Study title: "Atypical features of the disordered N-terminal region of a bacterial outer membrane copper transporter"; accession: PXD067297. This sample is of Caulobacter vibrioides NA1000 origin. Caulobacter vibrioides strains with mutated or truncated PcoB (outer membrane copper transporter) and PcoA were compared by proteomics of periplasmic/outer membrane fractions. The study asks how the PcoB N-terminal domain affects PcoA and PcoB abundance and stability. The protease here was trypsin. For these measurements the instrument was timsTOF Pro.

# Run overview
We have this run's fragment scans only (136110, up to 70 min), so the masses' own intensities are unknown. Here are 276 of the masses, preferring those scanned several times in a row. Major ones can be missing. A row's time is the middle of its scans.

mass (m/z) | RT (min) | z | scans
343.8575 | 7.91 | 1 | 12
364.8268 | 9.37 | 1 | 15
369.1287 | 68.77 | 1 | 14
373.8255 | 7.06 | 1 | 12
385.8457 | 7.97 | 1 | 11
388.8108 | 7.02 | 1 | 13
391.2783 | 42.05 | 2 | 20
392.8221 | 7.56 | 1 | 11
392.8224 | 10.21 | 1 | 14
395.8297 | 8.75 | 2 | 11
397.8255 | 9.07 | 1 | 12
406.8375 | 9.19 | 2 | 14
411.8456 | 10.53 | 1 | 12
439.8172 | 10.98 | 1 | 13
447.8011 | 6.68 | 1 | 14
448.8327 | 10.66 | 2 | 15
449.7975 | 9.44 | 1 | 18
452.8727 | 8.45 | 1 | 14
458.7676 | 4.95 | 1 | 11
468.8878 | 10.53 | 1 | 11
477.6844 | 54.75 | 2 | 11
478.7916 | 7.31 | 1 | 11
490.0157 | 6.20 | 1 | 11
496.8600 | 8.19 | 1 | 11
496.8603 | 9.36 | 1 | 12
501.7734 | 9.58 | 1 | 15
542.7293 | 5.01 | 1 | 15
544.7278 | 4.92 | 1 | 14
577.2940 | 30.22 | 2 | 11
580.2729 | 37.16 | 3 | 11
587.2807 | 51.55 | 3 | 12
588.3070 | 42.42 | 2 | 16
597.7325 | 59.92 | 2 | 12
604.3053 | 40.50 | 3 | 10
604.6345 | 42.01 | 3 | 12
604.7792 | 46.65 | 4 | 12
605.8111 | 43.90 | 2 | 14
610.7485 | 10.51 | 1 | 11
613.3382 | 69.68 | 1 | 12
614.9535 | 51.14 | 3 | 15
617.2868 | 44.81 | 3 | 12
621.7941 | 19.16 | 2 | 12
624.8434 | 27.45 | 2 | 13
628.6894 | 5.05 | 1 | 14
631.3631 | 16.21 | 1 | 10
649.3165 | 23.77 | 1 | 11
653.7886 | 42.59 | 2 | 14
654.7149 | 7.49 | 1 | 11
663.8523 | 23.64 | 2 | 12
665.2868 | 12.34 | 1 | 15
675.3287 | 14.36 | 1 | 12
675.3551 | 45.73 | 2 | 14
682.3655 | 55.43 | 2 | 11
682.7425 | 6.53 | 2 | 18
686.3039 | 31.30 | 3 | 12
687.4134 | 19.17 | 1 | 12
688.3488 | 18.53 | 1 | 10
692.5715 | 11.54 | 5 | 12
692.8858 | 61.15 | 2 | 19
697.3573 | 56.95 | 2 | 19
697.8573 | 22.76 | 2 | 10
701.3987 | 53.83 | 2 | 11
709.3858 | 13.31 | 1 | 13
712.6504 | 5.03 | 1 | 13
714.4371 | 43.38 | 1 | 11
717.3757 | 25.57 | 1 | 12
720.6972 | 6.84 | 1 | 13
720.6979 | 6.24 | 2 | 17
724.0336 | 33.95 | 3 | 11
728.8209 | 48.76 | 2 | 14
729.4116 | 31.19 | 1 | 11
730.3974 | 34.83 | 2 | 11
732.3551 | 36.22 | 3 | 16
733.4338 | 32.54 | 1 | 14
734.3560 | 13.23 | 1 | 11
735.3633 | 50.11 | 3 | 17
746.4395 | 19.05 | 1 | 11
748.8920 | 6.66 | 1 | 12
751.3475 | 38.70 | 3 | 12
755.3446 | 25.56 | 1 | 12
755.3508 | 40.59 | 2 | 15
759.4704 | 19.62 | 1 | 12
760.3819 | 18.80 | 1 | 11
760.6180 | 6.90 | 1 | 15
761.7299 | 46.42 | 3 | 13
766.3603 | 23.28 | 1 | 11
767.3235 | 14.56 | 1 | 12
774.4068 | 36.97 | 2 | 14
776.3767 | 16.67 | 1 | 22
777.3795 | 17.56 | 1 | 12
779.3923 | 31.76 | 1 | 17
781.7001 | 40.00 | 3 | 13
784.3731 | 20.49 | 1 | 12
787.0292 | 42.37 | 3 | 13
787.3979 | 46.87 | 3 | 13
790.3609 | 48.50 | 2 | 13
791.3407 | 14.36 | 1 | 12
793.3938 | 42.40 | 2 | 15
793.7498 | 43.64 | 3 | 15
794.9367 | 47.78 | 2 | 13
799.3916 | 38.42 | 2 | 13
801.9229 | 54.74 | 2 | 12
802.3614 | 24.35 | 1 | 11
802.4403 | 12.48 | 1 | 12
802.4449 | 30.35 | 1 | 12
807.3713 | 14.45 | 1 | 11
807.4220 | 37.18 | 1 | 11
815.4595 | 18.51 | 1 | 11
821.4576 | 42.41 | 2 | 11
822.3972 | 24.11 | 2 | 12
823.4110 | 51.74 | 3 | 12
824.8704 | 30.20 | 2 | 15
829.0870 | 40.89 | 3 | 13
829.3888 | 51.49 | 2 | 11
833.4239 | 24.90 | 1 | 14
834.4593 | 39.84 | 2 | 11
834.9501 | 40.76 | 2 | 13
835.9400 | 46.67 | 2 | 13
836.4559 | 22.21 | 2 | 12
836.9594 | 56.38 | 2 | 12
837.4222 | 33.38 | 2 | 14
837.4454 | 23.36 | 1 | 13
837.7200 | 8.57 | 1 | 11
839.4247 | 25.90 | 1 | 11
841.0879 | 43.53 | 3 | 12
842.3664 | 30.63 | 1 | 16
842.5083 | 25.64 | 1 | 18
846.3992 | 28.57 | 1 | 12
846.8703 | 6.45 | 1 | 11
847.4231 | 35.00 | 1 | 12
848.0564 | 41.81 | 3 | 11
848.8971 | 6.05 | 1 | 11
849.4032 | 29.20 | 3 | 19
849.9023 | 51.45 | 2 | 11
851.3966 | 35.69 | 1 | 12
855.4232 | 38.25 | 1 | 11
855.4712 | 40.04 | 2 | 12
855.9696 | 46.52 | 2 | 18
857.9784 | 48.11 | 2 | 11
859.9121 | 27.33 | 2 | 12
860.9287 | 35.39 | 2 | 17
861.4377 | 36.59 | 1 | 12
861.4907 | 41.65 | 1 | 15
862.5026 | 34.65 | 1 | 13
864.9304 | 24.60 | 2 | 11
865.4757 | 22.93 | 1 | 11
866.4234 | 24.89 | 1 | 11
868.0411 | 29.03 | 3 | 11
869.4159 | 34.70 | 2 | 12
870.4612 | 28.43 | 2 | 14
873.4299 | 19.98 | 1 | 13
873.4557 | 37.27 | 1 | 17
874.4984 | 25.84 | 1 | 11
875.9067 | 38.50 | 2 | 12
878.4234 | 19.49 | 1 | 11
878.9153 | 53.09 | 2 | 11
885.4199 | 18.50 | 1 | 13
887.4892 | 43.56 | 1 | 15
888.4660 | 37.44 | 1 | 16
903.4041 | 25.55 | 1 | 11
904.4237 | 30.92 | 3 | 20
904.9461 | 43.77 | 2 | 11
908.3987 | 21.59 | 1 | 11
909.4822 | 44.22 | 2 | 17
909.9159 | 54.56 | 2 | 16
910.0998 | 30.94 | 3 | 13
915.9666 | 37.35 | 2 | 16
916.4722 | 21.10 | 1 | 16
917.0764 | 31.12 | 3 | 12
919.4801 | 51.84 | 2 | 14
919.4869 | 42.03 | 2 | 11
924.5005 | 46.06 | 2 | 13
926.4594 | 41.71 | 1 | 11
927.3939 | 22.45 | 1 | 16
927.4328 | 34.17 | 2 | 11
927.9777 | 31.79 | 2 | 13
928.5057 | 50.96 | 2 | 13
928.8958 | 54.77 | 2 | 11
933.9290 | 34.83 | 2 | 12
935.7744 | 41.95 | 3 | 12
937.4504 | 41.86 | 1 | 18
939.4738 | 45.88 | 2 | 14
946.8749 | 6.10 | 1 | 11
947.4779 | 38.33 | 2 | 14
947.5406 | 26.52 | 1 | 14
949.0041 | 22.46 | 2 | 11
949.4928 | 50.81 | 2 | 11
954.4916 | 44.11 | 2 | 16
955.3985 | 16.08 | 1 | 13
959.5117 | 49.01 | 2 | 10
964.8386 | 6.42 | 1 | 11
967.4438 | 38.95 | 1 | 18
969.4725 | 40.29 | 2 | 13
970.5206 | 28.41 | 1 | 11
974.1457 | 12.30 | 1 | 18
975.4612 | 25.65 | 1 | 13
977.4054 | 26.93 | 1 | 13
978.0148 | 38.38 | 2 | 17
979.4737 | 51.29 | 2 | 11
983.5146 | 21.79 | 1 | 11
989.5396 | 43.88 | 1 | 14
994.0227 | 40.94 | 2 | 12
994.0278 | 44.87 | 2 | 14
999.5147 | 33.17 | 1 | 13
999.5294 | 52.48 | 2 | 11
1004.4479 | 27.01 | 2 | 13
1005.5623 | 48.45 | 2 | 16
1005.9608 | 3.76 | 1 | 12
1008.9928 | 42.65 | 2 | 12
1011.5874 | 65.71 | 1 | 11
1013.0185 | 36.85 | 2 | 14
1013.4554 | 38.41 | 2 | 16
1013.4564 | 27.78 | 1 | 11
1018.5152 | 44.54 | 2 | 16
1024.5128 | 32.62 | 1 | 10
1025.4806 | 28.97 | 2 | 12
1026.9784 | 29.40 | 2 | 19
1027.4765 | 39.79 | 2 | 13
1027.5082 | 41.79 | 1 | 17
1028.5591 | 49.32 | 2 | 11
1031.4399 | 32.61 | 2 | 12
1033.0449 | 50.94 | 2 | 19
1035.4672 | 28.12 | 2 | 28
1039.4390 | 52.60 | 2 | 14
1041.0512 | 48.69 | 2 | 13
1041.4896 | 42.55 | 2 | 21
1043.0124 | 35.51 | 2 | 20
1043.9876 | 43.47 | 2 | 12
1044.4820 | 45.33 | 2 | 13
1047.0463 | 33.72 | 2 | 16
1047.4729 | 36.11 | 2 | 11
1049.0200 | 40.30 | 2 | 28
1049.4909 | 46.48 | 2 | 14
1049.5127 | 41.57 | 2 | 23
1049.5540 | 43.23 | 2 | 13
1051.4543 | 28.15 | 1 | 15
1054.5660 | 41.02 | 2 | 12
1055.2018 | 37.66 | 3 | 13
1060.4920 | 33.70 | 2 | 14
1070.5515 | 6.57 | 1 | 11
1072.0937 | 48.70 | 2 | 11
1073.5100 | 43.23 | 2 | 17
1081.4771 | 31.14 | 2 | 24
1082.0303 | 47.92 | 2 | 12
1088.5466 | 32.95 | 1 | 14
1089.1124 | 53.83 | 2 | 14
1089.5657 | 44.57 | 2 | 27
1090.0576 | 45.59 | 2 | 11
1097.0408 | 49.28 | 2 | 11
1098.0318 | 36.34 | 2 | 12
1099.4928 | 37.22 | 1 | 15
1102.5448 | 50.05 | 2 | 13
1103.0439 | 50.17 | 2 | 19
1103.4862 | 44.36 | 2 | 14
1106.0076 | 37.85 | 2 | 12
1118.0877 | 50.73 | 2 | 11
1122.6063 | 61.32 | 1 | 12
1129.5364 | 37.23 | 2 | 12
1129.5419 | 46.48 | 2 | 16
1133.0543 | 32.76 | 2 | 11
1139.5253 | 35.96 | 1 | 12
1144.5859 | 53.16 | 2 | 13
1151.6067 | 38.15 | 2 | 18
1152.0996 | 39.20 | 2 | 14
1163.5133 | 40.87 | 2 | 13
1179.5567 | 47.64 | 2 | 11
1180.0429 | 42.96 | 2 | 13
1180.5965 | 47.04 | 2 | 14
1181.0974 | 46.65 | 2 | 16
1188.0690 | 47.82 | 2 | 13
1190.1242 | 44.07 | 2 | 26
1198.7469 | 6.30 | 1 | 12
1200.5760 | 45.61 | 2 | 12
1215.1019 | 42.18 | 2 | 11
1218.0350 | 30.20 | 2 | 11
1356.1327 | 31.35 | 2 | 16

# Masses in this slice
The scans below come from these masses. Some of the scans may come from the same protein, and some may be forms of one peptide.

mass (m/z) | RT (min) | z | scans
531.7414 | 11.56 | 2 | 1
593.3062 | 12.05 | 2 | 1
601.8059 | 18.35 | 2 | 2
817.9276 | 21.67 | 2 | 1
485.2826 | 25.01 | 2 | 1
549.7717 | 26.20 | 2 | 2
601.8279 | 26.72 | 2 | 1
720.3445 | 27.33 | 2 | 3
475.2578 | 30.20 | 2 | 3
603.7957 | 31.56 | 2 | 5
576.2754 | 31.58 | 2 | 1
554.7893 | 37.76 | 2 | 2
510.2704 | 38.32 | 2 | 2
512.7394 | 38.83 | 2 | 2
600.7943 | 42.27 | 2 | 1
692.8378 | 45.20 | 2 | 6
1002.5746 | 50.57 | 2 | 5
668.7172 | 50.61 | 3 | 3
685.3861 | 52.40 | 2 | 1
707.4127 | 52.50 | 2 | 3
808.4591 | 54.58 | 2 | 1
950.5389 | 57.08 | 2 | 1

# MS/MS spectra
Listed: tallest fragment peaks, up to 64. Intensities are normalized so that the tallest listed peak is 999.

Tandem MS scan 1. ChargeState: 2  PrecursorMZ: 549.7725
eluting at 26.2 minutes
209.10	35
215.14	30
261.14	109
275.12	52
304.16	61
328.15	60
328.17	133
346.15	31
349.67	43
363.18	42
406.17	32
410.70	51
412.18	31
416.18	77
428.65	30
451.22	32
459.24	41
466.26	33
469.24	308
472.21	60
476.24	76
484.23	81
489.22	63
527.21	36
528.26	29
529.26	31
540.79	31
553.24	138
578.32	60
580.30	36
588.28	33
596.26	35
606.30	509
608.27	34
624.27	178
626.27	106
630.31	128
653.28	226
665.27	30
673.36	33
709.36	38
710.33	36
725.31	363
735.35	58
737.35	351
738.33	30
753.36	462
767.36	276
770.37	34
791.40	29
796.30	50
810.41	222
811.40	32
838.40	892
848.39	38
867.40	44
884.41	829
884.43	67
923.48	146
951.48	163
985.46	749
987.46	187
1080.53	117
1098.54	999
Labelled peaks:
y2 +IE 261.14
y4 +HA 469.24
y5 +H 606.30
y6 +F 753.36
y7 +M 884.41
y8 +T 985.46
b2 +IT 215.14
b5 +MFH 630.31
b6 +H 767.36
b7 +A 838.40
b8 +I 951.48
b8²⁺ 476.24
y4-H2O 451.22
y5-H2O 588.28
y6-H2O 735.35
y8-H2O²⁺ 484.23
b3-H2O 328.17
b7-H2O²⁺ 410.70
a8 923.48
parent 1098.54
internal HH 275.12
internal HHAI 459.24
Likeliest peptide: ITMFHHAIE 99%
Source protein: Imidazolonepropionase related amidohydrolase (CCNA_02050, A0A0H3C824)

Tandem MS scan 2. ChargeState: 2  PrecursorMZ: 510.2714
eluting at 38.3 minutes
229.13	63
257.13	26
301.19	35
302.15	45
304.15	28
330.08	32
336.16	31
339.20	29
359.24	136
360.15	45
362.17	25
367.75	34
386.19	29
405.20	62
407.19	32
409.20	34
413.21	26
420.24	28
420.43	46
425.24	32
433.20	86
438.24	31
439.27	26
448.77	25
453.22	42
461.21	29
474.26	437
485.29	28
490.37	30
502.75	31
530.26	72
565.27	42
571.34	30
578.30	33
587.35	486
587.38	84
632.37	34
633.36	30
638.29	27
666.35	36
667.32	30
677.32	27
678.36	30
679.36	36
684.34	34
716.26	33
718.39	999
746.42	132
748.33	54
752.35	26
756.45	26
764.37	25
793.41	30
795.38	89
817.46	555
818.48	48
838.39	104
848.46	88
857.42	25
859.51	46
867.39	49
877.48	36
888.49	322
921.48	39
Labelled peaks:
y3 +IAR 359.24
y4 +D 474.26
y5 +I 587.35
y6 +M 718.39
y7 +V 817.46
y8 +A 888.49
b3 +MAV 302.15
y2-NH3 229.13
Likeliest peptide: MAVMIDIAR 99%
Source protein: Imidazolonepropionase related amidohydrolase (CCNA_02050, A0A0H3C824)

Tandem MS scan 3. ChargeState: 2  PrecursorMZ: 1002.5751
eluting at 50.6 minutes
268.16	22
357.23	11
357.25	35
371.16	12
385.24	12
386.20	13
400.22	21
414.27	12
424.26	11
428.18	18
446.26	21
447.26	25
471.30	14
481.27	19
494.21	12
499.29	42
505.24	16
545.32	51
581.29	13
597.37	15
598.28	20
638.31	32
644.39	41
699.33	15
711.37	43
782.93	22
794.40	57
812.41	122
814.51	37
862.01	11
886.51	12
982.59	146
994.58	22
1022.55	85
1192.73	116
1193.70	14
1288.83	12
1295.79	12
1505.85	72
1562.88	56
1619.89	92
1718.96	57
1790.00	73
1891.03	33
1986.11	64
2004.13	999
Labelled peaks:
y4 446.26
y5 +V 545.32
y6 +V 644.39
y8 +GI 814.51
y10 +PA 982.59
y12 +PI 1192.73
y15 +PDT 1505.85
y16 +G 1562.88
y17 +G 1619.89
y18 +V 1718.96
y19 +A 1790.00
y20 +T 1891.03
b4 385.24
b6 +GG 499.29
b8 +PD 711.37
b9 +T 812.41
b11 +PI 1022.55
y19-H2O²⁺ 886.51
b3-H2O 268.16
b5-H2O 424.26
b9-H2O 794.40
a4 357.25
parent 2004.13
Likeliest peptide: ITAVGGPDTPIPAGIVVIDAK 99%
Source protein: Imidazolonepropionase related amidohydrolase (CCNA_02050, A0A0H3C824)

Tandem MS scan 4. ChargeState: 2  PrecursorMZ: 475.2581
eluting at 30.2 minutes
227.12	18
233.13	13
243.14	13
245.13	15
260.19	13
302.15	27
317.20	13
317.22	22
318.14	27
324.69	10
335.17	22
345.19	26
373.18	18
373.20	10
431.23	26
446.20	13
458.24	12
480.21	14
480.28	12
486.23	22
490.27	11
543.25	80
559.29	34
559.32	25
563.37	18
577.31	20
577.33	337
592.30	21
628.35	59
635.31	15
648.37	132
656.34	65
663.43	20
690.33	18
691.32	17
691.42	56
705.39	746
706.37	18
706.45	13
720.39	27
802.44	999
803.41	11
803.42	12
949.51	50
Labelled peaks:
y2 +LK 260.19
y3 +G 317.22
y4 +Y 480.28
y5 +P 577.33
y6 +A 648.37
y6²⁺ 324.69
y7 +G 705.39
y8 +P 802.44
b2 +FP 245.13
b3 +G 302.15
b4 +A 373.18
b7 +PYG 690.33
b8 +L 803.41
b2-H2O 227.12
a4 345.19
parent 949.51
internal PYG 318.14
internal PYGL 431.23
internal PGAPY 486.23
internal PGAPYG 543.25
Likeliest peptide: FPGAPYGLK 99%
Source protein: Imidazolonepropionase related amidohydrolase (CCNA_02050, A0A0H3C824)

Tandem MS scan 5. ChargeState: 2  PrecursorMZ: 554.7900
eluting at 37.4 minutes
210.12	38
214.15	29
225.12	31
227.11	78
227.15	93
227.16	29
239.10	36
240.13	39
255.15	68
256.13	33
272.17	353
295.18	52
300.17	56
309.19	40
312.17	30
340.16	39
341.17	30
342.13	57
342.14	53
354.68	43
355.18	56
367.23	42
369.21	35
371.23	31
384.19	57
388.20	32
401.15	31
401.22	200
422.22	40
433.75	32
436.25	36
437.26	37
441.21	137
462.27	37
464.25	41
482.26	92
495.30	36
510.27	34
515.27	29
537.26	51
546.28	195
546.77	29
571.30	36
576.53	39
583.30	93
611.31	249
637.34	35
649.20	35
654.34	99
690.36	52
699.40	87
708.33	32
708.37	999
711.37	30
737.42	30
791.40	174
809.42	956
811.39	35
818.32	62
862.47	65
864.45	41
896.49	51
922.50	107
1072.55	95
Labelled peaks:
y2 +AH 227.11
y3 +D 342.14
y4 +V 441.21
y6 +GI 611.31
y7 +P 708.37
y7²⁺ 354.68
y8 +T 809.42
y9 +I 922.50
b2 +WI 300.17
b3 +T 401.22
y7-H2O 690.36
y8-H2O 791.40
b8-H2O 864.45
a2 272.17
parent-NH3²⁺ 546.28
internal TPG 256.13
internal PGIV 367.23
internal ITPG 369.21
internal PGIVD 482.26
Likeliest peptide: WITPGIVDAH 99%
Source protein: Imidazolonepropionase related amidohydrolase (CCNA_02050, A0A0H3C824)

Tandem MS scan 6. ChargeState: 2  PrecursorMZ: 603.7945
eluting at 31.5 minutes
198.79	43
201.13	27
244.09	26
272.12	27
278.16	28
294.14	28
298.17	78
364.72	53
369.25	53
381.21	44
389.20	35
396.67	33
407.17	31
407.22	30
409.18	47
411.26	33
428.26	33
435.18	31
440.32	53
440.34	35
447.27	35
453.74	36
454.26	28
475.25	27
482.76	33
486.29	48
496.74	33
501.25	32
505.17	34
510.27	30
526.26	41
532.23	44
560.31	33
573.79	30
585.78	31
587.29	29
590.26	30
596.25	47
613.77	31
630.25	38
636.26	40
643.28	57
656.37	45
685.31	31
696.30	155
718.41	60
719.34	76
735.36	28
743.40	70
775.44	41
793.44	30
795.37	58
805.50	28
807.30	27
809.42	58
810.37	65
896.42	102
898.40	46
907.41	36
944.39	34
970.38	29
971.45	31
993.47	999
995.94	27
Labelled peaks:
y6 696.30
y8 +SL 896.42
y9 +P 993.47
b3-NH3 294.14
Likeliest peptide: NVPSLTMQ[+0.9840]GMK 30%
Source protein: Imidazolonepropionase related amidohydrolase (CCNA_02050, A0A0H3C824), if the peptide is right

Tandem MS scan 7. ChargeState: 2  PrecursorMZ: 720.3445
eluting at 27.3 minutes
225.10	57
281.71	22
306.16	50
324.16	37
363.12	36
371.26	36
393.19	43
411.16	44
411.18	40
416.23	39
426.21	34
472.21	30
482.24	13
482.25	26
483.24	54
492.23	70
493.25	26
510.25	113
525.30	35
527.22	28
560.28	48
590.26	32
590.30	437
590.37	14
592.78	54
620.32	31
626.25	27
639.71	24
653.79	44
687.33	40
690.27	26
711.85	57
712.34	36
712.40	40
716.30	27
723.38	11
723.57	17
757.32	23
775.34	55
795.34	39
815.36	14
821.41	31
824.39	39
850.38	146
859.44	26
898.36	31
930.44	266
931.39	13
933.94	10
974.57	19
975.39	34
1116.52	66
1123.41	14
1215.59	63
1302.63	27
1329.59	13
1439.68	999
Labelled peaks:
y4 493.25
y5 +P 590.30
y8 +PQD 930.44
y9 +W 1116.52
y10 +V 1215.59
y11 +S 1302.63
b2 +HS 225.10
b4 +VW 510.25
b7 +PQD 850.38
y6-H2O 687.33
b3-H2O 306.16
b4-H2O 492.23
a4 482.25
parent 1439.68
internal WPQD 527.22
Likeliest peptide: HSVWPQDPGFNR 99%
Source protein: Imidazolonepropionase related amidohydrolase (CCNA_02050, A0A0H3C824)

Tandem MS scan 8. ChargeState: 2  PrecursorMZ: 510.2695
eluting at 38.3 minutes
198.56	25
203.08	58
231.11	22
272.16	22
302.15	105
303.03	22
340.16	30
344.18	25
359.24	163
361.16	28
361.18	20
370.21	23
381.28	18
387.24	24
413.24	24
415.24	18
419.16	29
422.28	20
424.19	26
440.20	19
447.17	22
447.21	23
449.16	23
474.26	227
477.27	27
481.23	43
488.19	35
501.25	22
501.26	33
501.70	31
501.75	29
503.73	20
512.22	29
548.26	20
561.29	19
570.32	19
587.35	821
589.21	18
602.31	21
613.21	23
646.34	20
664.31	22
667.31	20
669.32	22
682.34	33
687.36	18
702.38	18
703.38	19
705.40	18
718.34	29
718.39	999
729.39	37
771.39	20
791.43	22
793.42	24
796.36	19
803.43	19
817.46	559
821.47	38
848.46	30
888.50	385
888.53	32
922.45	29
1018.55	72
The same precursor as scan 2 and at about the same time. Shared peaks include that scan's b3, y3, y4, y5, y6, y7 and y8.
Labelled peaks:
y3 +IAR 359.24
y4 +D 474.26
y5 +I 587.35
y6 +M 718.39
y7 +V 817.46
y8 +A 888.50
b3 +MAV 302.15
y5-NH3 570.32
parent-H2O²⁺ 501.26
parent-NH3²⁺ 501.75
internal VM 231.11
internal IDIA 413.24
internal AVMI 415.24
Likeliest peptide: MAVMIDIAR 99%
Source protein: Imidazolonepropionase related amidohydrolase (CCNA_02050, A0A0H3C824)

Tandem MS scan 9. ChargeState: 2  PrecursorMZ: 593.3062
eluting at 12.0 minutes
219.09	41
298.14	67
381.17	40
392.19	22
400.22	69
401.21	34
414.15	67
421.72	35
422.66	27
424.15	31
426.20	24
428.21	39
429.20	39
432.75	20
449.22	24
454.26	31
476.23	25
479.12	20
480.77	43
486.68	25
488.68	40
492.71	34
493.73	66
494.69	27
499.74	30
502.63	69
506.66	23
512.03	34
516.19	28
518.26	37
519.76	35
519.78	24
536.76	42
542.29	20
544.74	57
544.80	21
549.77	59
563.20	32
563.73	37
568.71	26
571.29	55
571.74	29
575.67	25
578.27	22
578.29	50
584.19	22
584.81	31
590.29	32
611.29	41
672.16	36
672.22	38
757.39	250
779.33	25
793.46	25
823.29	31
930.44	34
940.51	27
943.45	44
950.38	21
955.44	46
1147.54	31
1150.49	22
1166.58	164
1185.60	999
Labelled peaks:
y2 +AE 219.09
y4 +EK 476.23
y9 940.51
b6 542.29
b11²⁺ 519.78
parent 1185.60
Likeliest peptide: SSAPAKPAEKAE 45%
Source protein: Imidazolonepropionase related amidohydrolase (CCNA_02050, A0A0H3C824), if the peptide is right

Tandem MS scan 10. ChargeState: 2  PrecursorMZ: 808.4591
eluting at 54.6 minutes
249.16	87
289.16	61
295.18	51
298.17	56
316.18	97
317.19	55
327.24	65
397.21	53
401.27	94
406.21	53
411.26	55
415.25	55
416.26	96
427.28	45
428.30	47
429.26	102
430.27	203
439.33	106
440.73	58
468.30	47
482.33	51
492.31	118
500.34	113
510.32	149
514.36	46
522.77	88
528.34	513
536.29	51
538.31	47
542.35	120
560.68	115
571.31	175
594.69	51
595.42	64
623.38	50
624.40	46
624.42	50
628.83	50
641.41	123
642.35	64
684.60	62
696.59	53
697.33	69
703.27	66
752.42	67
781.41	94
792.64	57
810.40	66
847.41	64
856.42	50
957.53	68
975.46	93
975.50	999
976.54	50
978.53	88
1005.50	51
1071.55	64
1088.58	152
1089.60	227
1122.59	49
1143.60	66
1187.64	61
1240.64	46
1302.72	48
Labelled peaks:
y3 +GGR 289.16
y10 975.50
y11 +L 1088.58
y12 +V 1187.64
b3 +TTL 316.18
b4 +L 429.26
b5 +V 528.34
b6 +L 641.41
y11-NH3 1071.55
y13-NH3²⁺ 642.35
b3-H2O 298.17
b4-H2O 411.26
b5-H2O 510.32
a4 401.27
a5 500.34
internal TLLV 427.28
Likeliest peptide: TTLLVLPGSANLFGGR 90%
Source protein: Imidazolonepropionase related amidohydrolase (CCNA_02050, A0A0H3C824)

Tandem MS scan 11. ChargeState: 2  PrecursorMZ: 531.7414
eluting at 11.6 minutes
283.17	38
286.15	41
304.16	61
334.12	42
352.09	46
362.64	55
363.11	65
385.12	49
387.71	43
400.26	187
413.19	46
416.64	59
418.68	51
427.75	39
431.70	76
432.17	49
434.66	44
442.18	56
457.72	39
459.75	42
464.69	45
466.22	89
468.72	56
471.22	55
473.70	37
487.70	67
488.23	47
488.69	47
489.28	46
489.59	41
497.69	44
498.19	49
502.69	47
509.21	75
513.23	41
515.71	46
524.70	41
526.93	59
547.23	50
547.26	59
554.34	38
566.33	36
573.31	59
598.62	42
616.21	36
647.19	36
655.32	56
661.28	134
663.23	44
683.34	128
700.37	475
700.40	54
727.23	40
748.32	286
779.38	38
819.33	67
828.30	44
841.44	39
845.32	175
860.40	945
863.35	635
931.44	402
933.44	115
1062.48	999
Labelled peaks:
y3 +PKR 400.26
y6 +GEN 700.37
y7 +C[+57.0215] 860.40
y8 +A 931.44
y8²⁺ 466.22
b3 +MAC[+57.0215] 363.11
y6-NH3 683.34
y8-NH3²⁺ 457.72
parent 1062.48
Likeliest peptide: MAC[+57.0215]GENPKR 99%
Source protein: Imidazolonepropionase related amidohydrolase (CCNA_02050, A0A0H3C824)

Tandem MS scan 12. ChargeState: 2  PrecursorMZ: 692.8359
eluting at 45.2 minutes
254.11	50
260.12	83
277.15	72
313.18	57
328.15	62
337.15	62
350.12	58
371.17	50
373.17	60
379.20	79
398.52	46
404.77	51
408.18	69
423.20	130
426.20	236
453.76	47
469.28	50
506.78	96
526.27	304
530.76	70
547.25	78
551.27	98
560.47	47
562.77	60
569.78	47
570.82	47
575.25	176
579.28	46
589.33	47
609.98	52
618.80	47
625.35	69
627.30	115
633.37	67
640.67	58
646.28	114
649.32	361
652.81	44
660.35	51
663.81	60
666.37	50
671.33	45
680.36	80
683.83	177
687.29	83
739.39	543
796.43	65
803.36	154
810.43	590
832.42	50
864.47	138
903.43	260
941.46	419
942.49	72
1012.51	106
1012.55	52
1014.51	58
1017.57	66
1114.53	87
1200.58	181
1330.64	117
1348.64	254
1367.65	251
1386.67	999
Labelled peaks:
y4 526.27
y5 +V 625.35
y6 +N 739.39
y7 +A 810.43
y8 +M 941.46
y9 +A 1012.51
y11 +ST 1200.58
y12²⁺ +P 649.32
b4 373.17
b6 +AM 575.25
b7 +A 646.28
b5-H2O 426.20
a6 547.25
parent-H2O²⁺ 683.83
Likeliest peptide: SPSTAMANVFGFR 99%
Source protein: Imidazolonepropionase related amidohydrolase (CCNA_02050, A0A0H3C824)

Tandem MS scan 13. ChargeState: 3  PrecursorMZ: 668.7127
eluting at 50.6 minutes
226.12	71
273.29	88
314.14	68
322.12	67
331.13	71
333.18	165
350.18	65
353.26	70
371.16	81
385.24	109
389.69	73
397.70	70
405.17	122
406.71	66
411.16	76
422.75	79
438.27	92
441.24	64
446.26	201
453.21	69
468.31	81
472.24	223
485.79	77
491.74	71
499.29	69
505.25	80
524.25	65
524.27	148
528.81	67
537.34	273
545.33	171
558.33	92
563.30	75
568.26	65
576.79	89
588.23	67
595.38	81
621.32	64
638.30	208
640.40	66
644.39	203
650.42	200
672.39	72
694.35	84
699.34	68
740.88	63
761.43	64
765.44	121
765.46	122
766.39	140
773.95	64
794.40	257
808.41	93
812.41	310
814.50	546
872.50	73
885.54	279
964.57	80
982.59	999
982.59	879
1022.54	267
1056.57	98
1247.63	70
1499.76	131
The same neutral mass as scan 3, at another charge and at about the same time. Shared peaks include scan 3's b6, b9, b11, y4, y5, y6, y8 and y10.
Labelled peaks:
y3 +DAK 333.18
y4 +I 446.26
y5 +V 545.33
y6 +V 644.39
y8 +GI 814.50
y9 +A 885.54
y10 +P 982.59
b4 385.24
b6 +GG 499.29
b9 +PDT 812.41
b11 +PI 1022.54
y10-H2O 964.57
b9-H2O 794.40
internal PDT 314.14
internal GPDT 371.16
internal PAGIV 438.27
internal PDTPI 524.27
internal PAGIVV 537.34
internal PDTPIP 621.32
Likeliest peptide: ITAVGGPDTPIPAGIVVIDAK 99%
Source protein: Imidazolonepropionase related amidohydrolase (CCNA_02050, A0A0H3C824)

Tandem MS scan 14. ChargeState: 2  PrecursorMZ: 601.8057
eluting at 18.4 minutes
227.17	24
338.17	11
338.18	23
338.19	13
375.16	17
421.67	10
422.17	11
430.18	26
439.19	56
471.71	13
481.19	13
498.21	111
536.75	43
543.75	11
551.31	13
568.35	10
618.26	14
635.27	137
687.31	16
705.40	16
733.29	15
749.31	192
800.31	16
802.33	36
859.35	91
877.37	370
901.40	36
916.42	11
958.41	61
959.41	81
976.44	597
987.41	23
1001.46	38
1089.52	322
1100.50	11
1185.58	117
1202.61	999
Labelled peaks:
y2 +YR 338.18
y3 +C[+57.0215] 498.21
y4 +H 635.27
y5 +N 749.31
y5²⁺ 375.16
y6 +Q 877.37
y6²⁺ 439.19
y7 +V 976.44
y8 +L 1089.52
b2 +IL 227.17
b6 705.40
y3-NH3 481.19
y7-NH3 959.41
y8-NH3²⁺ 536.75
b5-NH3 551.31
parent 1202.61
Likeliest peptide: ILVQNHC[+57.0215]YR 99%
Source protein: Imidazolonepropionase related amidohydrolase (CCNA_02050, A0A0H3C824)

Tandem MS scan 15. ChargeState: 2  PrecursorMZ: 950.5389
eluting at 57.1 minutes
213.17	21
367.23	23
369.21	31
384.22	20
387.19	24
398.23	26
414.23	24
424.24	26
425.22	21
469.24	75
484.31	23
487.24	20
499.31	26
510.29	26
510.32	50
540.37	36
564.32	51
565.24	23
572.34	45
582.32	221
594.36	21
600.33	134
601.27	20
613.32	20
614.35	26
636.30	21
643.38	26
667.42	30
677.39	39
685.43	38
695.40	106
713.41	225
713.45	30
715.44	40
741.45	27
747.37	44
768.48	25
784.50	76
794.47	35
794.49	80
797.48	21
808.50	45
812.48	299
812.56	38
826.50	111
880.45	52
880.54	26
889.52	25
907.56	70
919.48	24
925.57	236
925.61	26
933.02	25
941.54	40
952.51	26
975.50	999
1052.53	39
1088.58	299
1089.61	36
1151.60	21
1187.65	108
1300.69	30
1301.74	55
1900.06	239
Compared with scan 10, this peptide measures about 284.16 Da heavier. Shared peaks include scan 10's y10, y11 and y12. Moved by the same mass: scan 10's b3 to 600.33 (b7 here), b4 to 713.41 (b8 here), b5 to 812.48 (b9 here), b6 to 925.57 (b10 here).
Labelled peaks:
y10 975.50
y11 +L 1088.58
y12 +V 1187.65
b7 600.33
b8 +L 713.41
b9 +V 812.48
b10 +L 925.57
b6-H2O 469.24
b7-H2O 582.32
b8-H2O 695.40
b9-H2O 794.47
b10-H2O 907.56
a8 685.43
parent 1900.06
internal VLPG 367.23
Likeliest peptide: AGGVTTLLVLPGSANLFGGR 60%
Source protein: Imidazolonepropionase related amidohydrolase (CCNA_02050, A0A0H3C824), if the peptide is right

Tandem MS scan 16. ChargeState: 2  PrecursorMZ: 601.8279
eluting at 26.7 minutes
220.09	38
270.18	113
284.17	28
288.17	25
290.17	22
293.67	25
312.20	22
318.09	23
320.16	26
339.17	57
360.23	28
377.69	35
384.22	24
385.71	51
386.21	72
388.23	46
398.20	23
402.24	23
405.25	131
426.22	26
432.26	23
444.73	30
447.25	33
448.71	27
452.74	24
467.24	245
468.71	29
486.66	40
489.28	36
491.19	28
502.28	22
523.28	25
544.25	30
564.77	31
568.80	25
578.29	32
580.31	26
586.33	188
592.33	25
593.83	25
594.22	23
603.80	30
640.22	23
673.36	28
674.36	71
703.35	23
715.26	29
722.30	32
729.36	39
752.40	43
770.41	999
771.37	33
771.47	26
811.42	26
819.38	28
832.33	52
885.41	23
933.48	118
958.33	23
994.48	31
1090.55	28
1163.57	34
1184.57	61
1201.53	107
Labelled peaks:
y4 432.26
y5 +G 489.28
y6 +P 586.33
y6²⁺ 293.67
y7 +S 673.36
y8 +P 770.41
y8²⁺ 385.71
y9 +Y 933.48
y9²⁺ 467.24
b3 +LGV 270.18
y8-H2O 752.40
internal GVY 320.16
internal PSPG 339.17
Likeliest peptide: LGVYPSPGVSAR 99%
Source protein: Imidazolonepropionase related amidohydrolase (CCNA_02050, A0A0H3C824)

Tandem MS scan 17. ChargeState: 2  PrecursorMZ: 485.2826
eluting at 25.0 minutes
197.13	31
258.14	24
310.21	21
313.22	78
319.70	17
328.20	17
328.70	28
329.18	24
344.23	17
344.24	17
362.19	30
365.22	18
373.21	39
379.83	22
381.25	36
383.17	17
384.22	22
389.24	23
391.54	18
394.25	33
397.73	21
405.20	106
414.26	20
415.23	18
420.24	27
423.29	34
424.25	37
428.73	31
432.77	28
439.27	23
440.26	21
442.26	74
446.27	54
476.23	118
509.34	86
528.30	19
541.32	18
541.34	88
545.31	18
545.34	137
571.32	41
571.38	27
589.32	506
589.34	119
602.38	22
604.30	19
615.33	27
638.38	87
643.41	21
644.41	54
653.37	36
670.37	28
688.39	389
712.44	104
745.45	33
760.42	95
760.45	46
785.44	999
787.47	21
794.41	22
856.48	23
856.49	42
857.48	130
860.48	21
Labelled peaks:
y3 +KEE 405.20
y4 +A 476.23
y5 +L 589.32
y6 +V 688.39
y7 +P 785.44
y8 +A 856.48
b4 381.25
y6-H2O 670.37
y7-H2O²⁺ 384.22
internal PV 197.13
internal LAK 313.22
internal AKE 329.18
internal LAKE 442.26
internal PVLAK 509.34
internal PVLAKE 638.38
Likeliest peptide: LAPVLAKEE 99%
Source protein: Imidazolonepropionase related amidohydrolase (CCNA_02050, A0A0H3C824)

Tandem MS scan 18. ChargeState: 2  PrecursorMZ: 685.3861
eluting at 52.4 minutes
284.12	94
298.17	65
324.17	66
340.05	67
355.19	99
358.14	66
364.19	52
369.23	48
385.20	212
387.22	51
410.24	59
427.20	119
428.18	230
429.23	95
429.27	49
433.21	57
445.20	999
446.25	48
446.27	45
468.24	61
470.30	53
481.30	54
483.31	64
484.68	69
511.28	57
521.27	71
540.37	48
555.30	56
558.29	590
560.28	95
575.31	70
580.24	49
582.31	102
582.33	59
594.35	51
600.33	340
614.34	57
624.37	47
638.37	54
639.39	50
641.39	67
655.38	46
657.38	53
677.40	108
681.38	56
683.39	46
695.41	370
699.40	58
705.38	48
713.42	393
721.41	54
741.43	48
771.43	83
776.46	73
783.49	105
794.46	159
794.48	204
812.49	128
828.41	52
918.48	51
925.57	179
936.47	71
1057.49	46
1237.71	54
Labelled peaks:
y5 445.20
y6 +L 558.29
b7 600.33
b8 +L 713.42
b9 +V 812.49
b10 +L 925.57
b14 1237.71
y5-H2O 427.20
y5-NH3 428.18
b8-H2O 695.41
b9-H2O 794.48
internal TTLL 429.27
Likeliest peptide: AGGVTTLLVLPGSAN 90%
Source protein: Imidazolonepropionase related amidohydrolase (CCNA_02050, A0A0H3C824)

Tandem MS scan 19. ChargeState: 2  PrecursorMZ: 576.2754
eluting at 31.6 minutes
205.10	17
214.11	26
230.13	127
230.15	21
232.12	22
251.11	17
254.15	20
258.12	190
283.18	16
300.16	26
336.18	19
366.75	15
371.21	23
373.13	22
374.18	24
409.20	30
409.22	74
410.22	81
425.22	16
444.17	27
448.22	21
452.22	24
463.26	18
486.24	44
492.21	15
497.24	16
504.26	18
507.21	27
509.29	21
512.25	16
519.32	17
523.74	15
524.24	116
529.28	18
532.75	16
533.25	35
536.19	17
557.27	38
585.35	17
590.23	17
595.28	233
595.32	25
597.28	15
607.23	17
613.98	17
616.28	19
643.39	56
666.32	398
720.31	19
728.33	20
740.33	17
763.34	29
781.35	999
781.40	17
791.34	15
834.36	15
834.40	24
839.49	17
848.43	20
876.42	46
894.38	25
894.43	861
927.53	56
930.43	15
Labelled peaks:
y3 +YAR 409.22
y4 +D 524.24
y5 +A 595.28
y6 +A 666.32
y7 +D 781.35
y8 +I 894.43
b2 +AW 258.12
b3 +I 371.21
b4 +D 486.24
b5 +A 557.27
y4-NH3 507.21
y7-H2O 763.34
y8-H2O 876.42
a2 230.13
a5 529.28
internal IDA 300.16
internal DAAD 373.13
Likeliest peptide: AWIDAADYAR 99%
Source protein: Imidazolonepropionase related amidohydrolase (CCNA_02050, A0A0H3C824)

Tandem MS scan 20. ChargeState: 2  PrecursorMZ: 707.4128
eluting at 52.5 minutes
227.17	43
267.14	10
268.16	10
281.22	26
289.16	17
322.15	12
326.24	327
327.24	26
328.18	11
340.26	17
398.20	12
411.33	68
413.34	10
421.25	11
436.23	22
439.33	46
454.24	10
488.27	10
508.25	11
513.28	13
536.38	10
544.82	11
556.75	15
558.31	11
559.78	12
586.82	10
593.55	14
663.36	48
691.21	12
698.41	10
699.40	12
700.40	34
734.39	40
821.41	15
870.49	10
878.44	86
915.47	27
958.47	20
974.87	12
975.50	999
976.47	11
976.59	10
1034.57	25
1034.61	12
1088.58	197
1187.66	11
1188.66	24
Against scan 10, this peptide measures about 202.09 Da lighter. The peaks in common include that scan's y3, y10, y11 and y12. Shifted by that mass: scan 10's b4 to 227.17 (b2 here), b5 to 326.24 (b3 here), b6 to 439.33 (b4 here).
Labelled peaks:
y3 +GGR 289.16
y4 +F 436.23
y6 +NL 663.36
y7 +A 734.39
y8 +S 821.41
y9 +G 878.44
y10 +P 975.50
y11 +L 1088.58
y12 +V 1187.66
b2 +LL 227.17
b3 +V 326.24
b4 +L 439.33
b5 +P 536.38
y10-NH3 958.47
a4 411.33
parent-H2O²⁺ 698.41
internal LPG 268.16
Likeliest peptide: LLVLPGSANLFGGR 99%
Source protein: Imidazolonepropionase related amidohydrolase (CCNA_02050, A0A0H3C824)

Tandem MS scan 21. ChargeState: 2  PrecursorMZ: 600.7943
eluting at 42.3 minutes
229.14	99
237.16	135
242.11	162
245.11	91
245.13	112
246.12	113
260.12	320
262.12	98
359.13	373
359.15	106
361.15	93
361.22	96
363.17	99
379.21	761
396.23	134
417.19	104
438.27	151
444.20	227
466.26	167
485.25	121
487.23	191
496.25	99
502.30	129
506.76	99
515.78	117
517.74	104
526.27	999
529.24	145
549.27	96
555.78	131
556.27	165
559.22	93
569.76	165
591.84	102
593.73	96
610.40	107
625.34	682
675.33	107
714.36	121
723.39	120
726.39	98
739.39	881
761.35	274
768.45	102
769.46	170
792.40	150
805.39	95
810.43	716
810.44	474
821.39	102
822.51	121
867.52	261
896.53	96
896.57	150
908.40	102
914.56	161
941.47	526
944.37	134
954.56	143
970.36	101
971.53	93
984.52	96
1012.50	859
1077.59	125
Compared with scan 12, this peptide measures about 184.08 Da lighter. Shared peaks include scan 12's y4, y5, y6, y7, y8 and y9.
Labelled peaks:
y3 +GFR 379.21
y4 +F 526.27
y5 +V 625.34
y6 +N 739.39
y7 +A 810.43
y8 +M 941.47
y9 +A 1012.50
y9²⁺ 506.76
b3 +STA 260.12
b3-H2O 242.11
b5-H2O 444.20
b6-NH3 559.22
Likeliest peptide: STAMANVFGFR 99%
Source protein: Imidazolonepropionase related amidohydrolase (CCNA_02050, A0A0H3C824)

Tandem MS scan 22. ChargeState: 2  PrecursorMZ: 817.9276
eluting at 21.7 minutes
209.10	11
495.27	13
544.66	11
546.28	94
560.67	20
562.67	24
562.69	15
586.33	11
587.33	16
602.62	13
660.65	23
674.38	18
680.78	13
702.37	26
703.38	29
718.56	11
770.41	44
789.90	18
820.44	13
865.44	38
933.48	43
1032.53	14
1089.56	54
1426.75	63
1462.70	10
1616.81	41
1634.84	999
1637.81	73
Relative to scan 16, this peptide measures about 432.20 Da heavier. Recurring here: that scan's y6, y8 and y9. Shifted by that mass: that scan's b3 to 702.37 (b7 here).
Labelled peaks:
y6 586.33
y8 +PS 770.41
y9 +Y 933.48
y10 +V 1032.53
y11 +G 1089.56
y14 +SHL 1426.75
b2 +AH 209.10
b5 +SHL 546.28
b7 +GV 702.37
b8 +Y 865.44
parent 1634.84
Likeliest peptide: AHSHLGVYPSPGVSAR 90%
Source protein: Imidazolonepropionase related amidohydrolase (CCNA_02050, A0A0H3C824)

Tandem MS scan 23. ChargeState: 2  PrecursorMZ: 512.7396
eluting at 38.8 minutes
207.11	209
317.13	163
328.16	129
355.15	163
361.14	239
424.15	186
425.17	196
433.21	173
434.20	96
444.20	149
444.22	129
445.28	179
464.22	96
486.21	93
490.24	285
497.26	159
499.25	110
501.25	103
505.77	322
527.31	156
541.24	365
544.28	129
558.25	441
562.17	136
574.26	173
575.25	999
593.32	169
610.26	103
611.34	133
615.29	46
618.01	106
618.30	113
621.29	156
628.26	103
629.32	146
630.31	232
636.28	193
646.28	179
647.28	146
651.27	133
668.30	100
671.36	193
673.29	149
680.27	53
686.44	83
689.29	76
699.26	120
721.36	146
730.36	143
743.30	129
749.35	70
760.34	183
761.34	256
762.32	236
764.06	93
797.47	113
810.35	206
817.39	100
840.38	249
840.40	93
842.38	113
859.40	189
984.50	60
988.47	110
Relative to scan 12, this peptide measures about 360.19 Da lighter. Recurring here: scan 12's b6 and b7. Moved by the same mass: that scan's y11 to 840.40 (y8 here).
Labelled peaks:
y8 840.40
b5 444.22
b6 +M 575.25
b7 +A 646.28
b8 +N 760.34
b9 +V 859.40
y4-NH3 433.21
b7-H2O 628.26
b8-NH3 743.30
b9-NH3 842.38
a7 618.30
Likeliest peptide: SPSTAMANVF 99%
Source protein: Imidazolonepropionase related amidohydrolase (CCNA_02050, A0A0H3C824)

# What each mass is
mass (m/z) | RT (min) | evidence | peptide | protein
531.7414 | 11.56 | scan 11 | MAC[+57.0215]GENPKR | Imidazolonepropionase related amidohydrolase (A0A0H3C824)
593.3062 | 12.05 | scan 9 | SSAPAKPAEKAE (only a guess) | Imidazolonepropionase related amidohydrolase (A0A0H3C824), if the peptide is right
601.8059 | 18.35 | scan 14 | ILVQNHC[+57.0215]YR | Imidazolonepropionase related amidohydrolase (A0A0H3C824)
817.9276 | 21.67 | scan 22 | AHSHLGVYPSPGVSAR | Imidazolonepropionase related amidohydrolase (A0A0H3C824)
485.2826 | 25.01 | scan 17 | LAPVLAKEE | Imidazolonepropionase related amidohydrolase (A0A0H3C824)
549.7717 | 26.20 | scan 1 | ITMFHHAIE | Imidazolonepropionase related amidohydrolase (A0A0H3C824)
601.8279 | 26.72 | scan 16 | LGVYPSPGVSAR | Imidazolonepropionase related amidohydrolase (A0A0H3C824)
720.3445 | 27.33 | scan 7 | HSVWPQDPGFNR | Imidazolonepropionase related amidohydrolase (A0A0H3C824)
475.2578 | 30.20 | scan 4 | FPGAPYGLK | Imidazolonepropionase related amidohydrolase (A0A0H3C824)
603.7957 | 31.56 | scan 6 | NVPSLTMQ[+0.9840]GMK (only a guess) | Imidazolonepropionase related amidohydrolase (A0A0H3C824), if the peptide is right
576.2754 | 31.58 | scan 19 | AWIDAADYAR | Imidazolonepropionase related amidohydrolase (A0A0H3C824)
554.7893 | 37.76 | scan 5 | WITPGIVDAH | Imidazolonepropionase related amidohydrolase (A0A0H3C824)
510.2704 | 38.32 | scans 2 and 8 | MAVMIDIAR | Imidazolonepropionase related amidohydrolase (A0A0H3C824)
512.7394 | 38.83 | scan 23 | SPSTAMANVF | Imidazolonepropionase related amidohydrolase (A0A0H3C824)
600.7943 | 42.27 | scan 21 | STAMANVFGFR | Imidazolonepropionase related amidohydrolase (A0A0H3C824)
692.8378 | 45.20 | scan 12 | SPSTAMANVFGFR | Imidazolonepropionase related amidohydrolase (A0A0H3C824)
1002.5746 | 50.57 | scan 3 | ITAVGGPDTPIPAGIVVIDAK | Imidazolonepropionase related amidohydrolase (A0A0H3C824)
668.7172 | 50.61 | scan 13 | ITAVGGPDTPIPAGIVVIDAK | Imidazolonepropionase related amidohydrolase (A0A0H3C824)
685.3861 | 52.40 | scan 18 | AGGVTTLLVLPGSAN | Imidazolonepropionase related amidohydrolase (A0A0H3C824)
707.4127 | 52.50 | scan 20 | LLVLPGSANLFGGR | Imidazolonepropionase related amidohydrolase (A0A0H3C824)
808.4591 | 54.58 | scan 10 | TTLLVLPGSANLFGGR | Imidazolonepropionase related amidohydrolase (A0A0H3C824)
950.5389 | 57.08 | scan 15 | AGGVTTLLVLPGSANLFGGR (uncertain) | Imidazolonepropionase related amidohydrolase (A0A0H3C824), if the peptide is right

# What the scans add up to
- Scans 1, 2, 3, 4, 5, 7, 8, 10, 11, 12, 13, 14, 16, 17, 18, 19, 20, 21, 22 and 23: 18 peptides of Imidazolonepropionase related amidohydrolase (CCNA_02050, A0A0H3C824). These scans cover residues 98-118, 121-144, 162-173, 176-195, 212-229, 237-249, 251-260, 295-303, 307-315, 321-329 and 333-341 of its 489 residues. Scans 6, 9 and 15 may belong here too.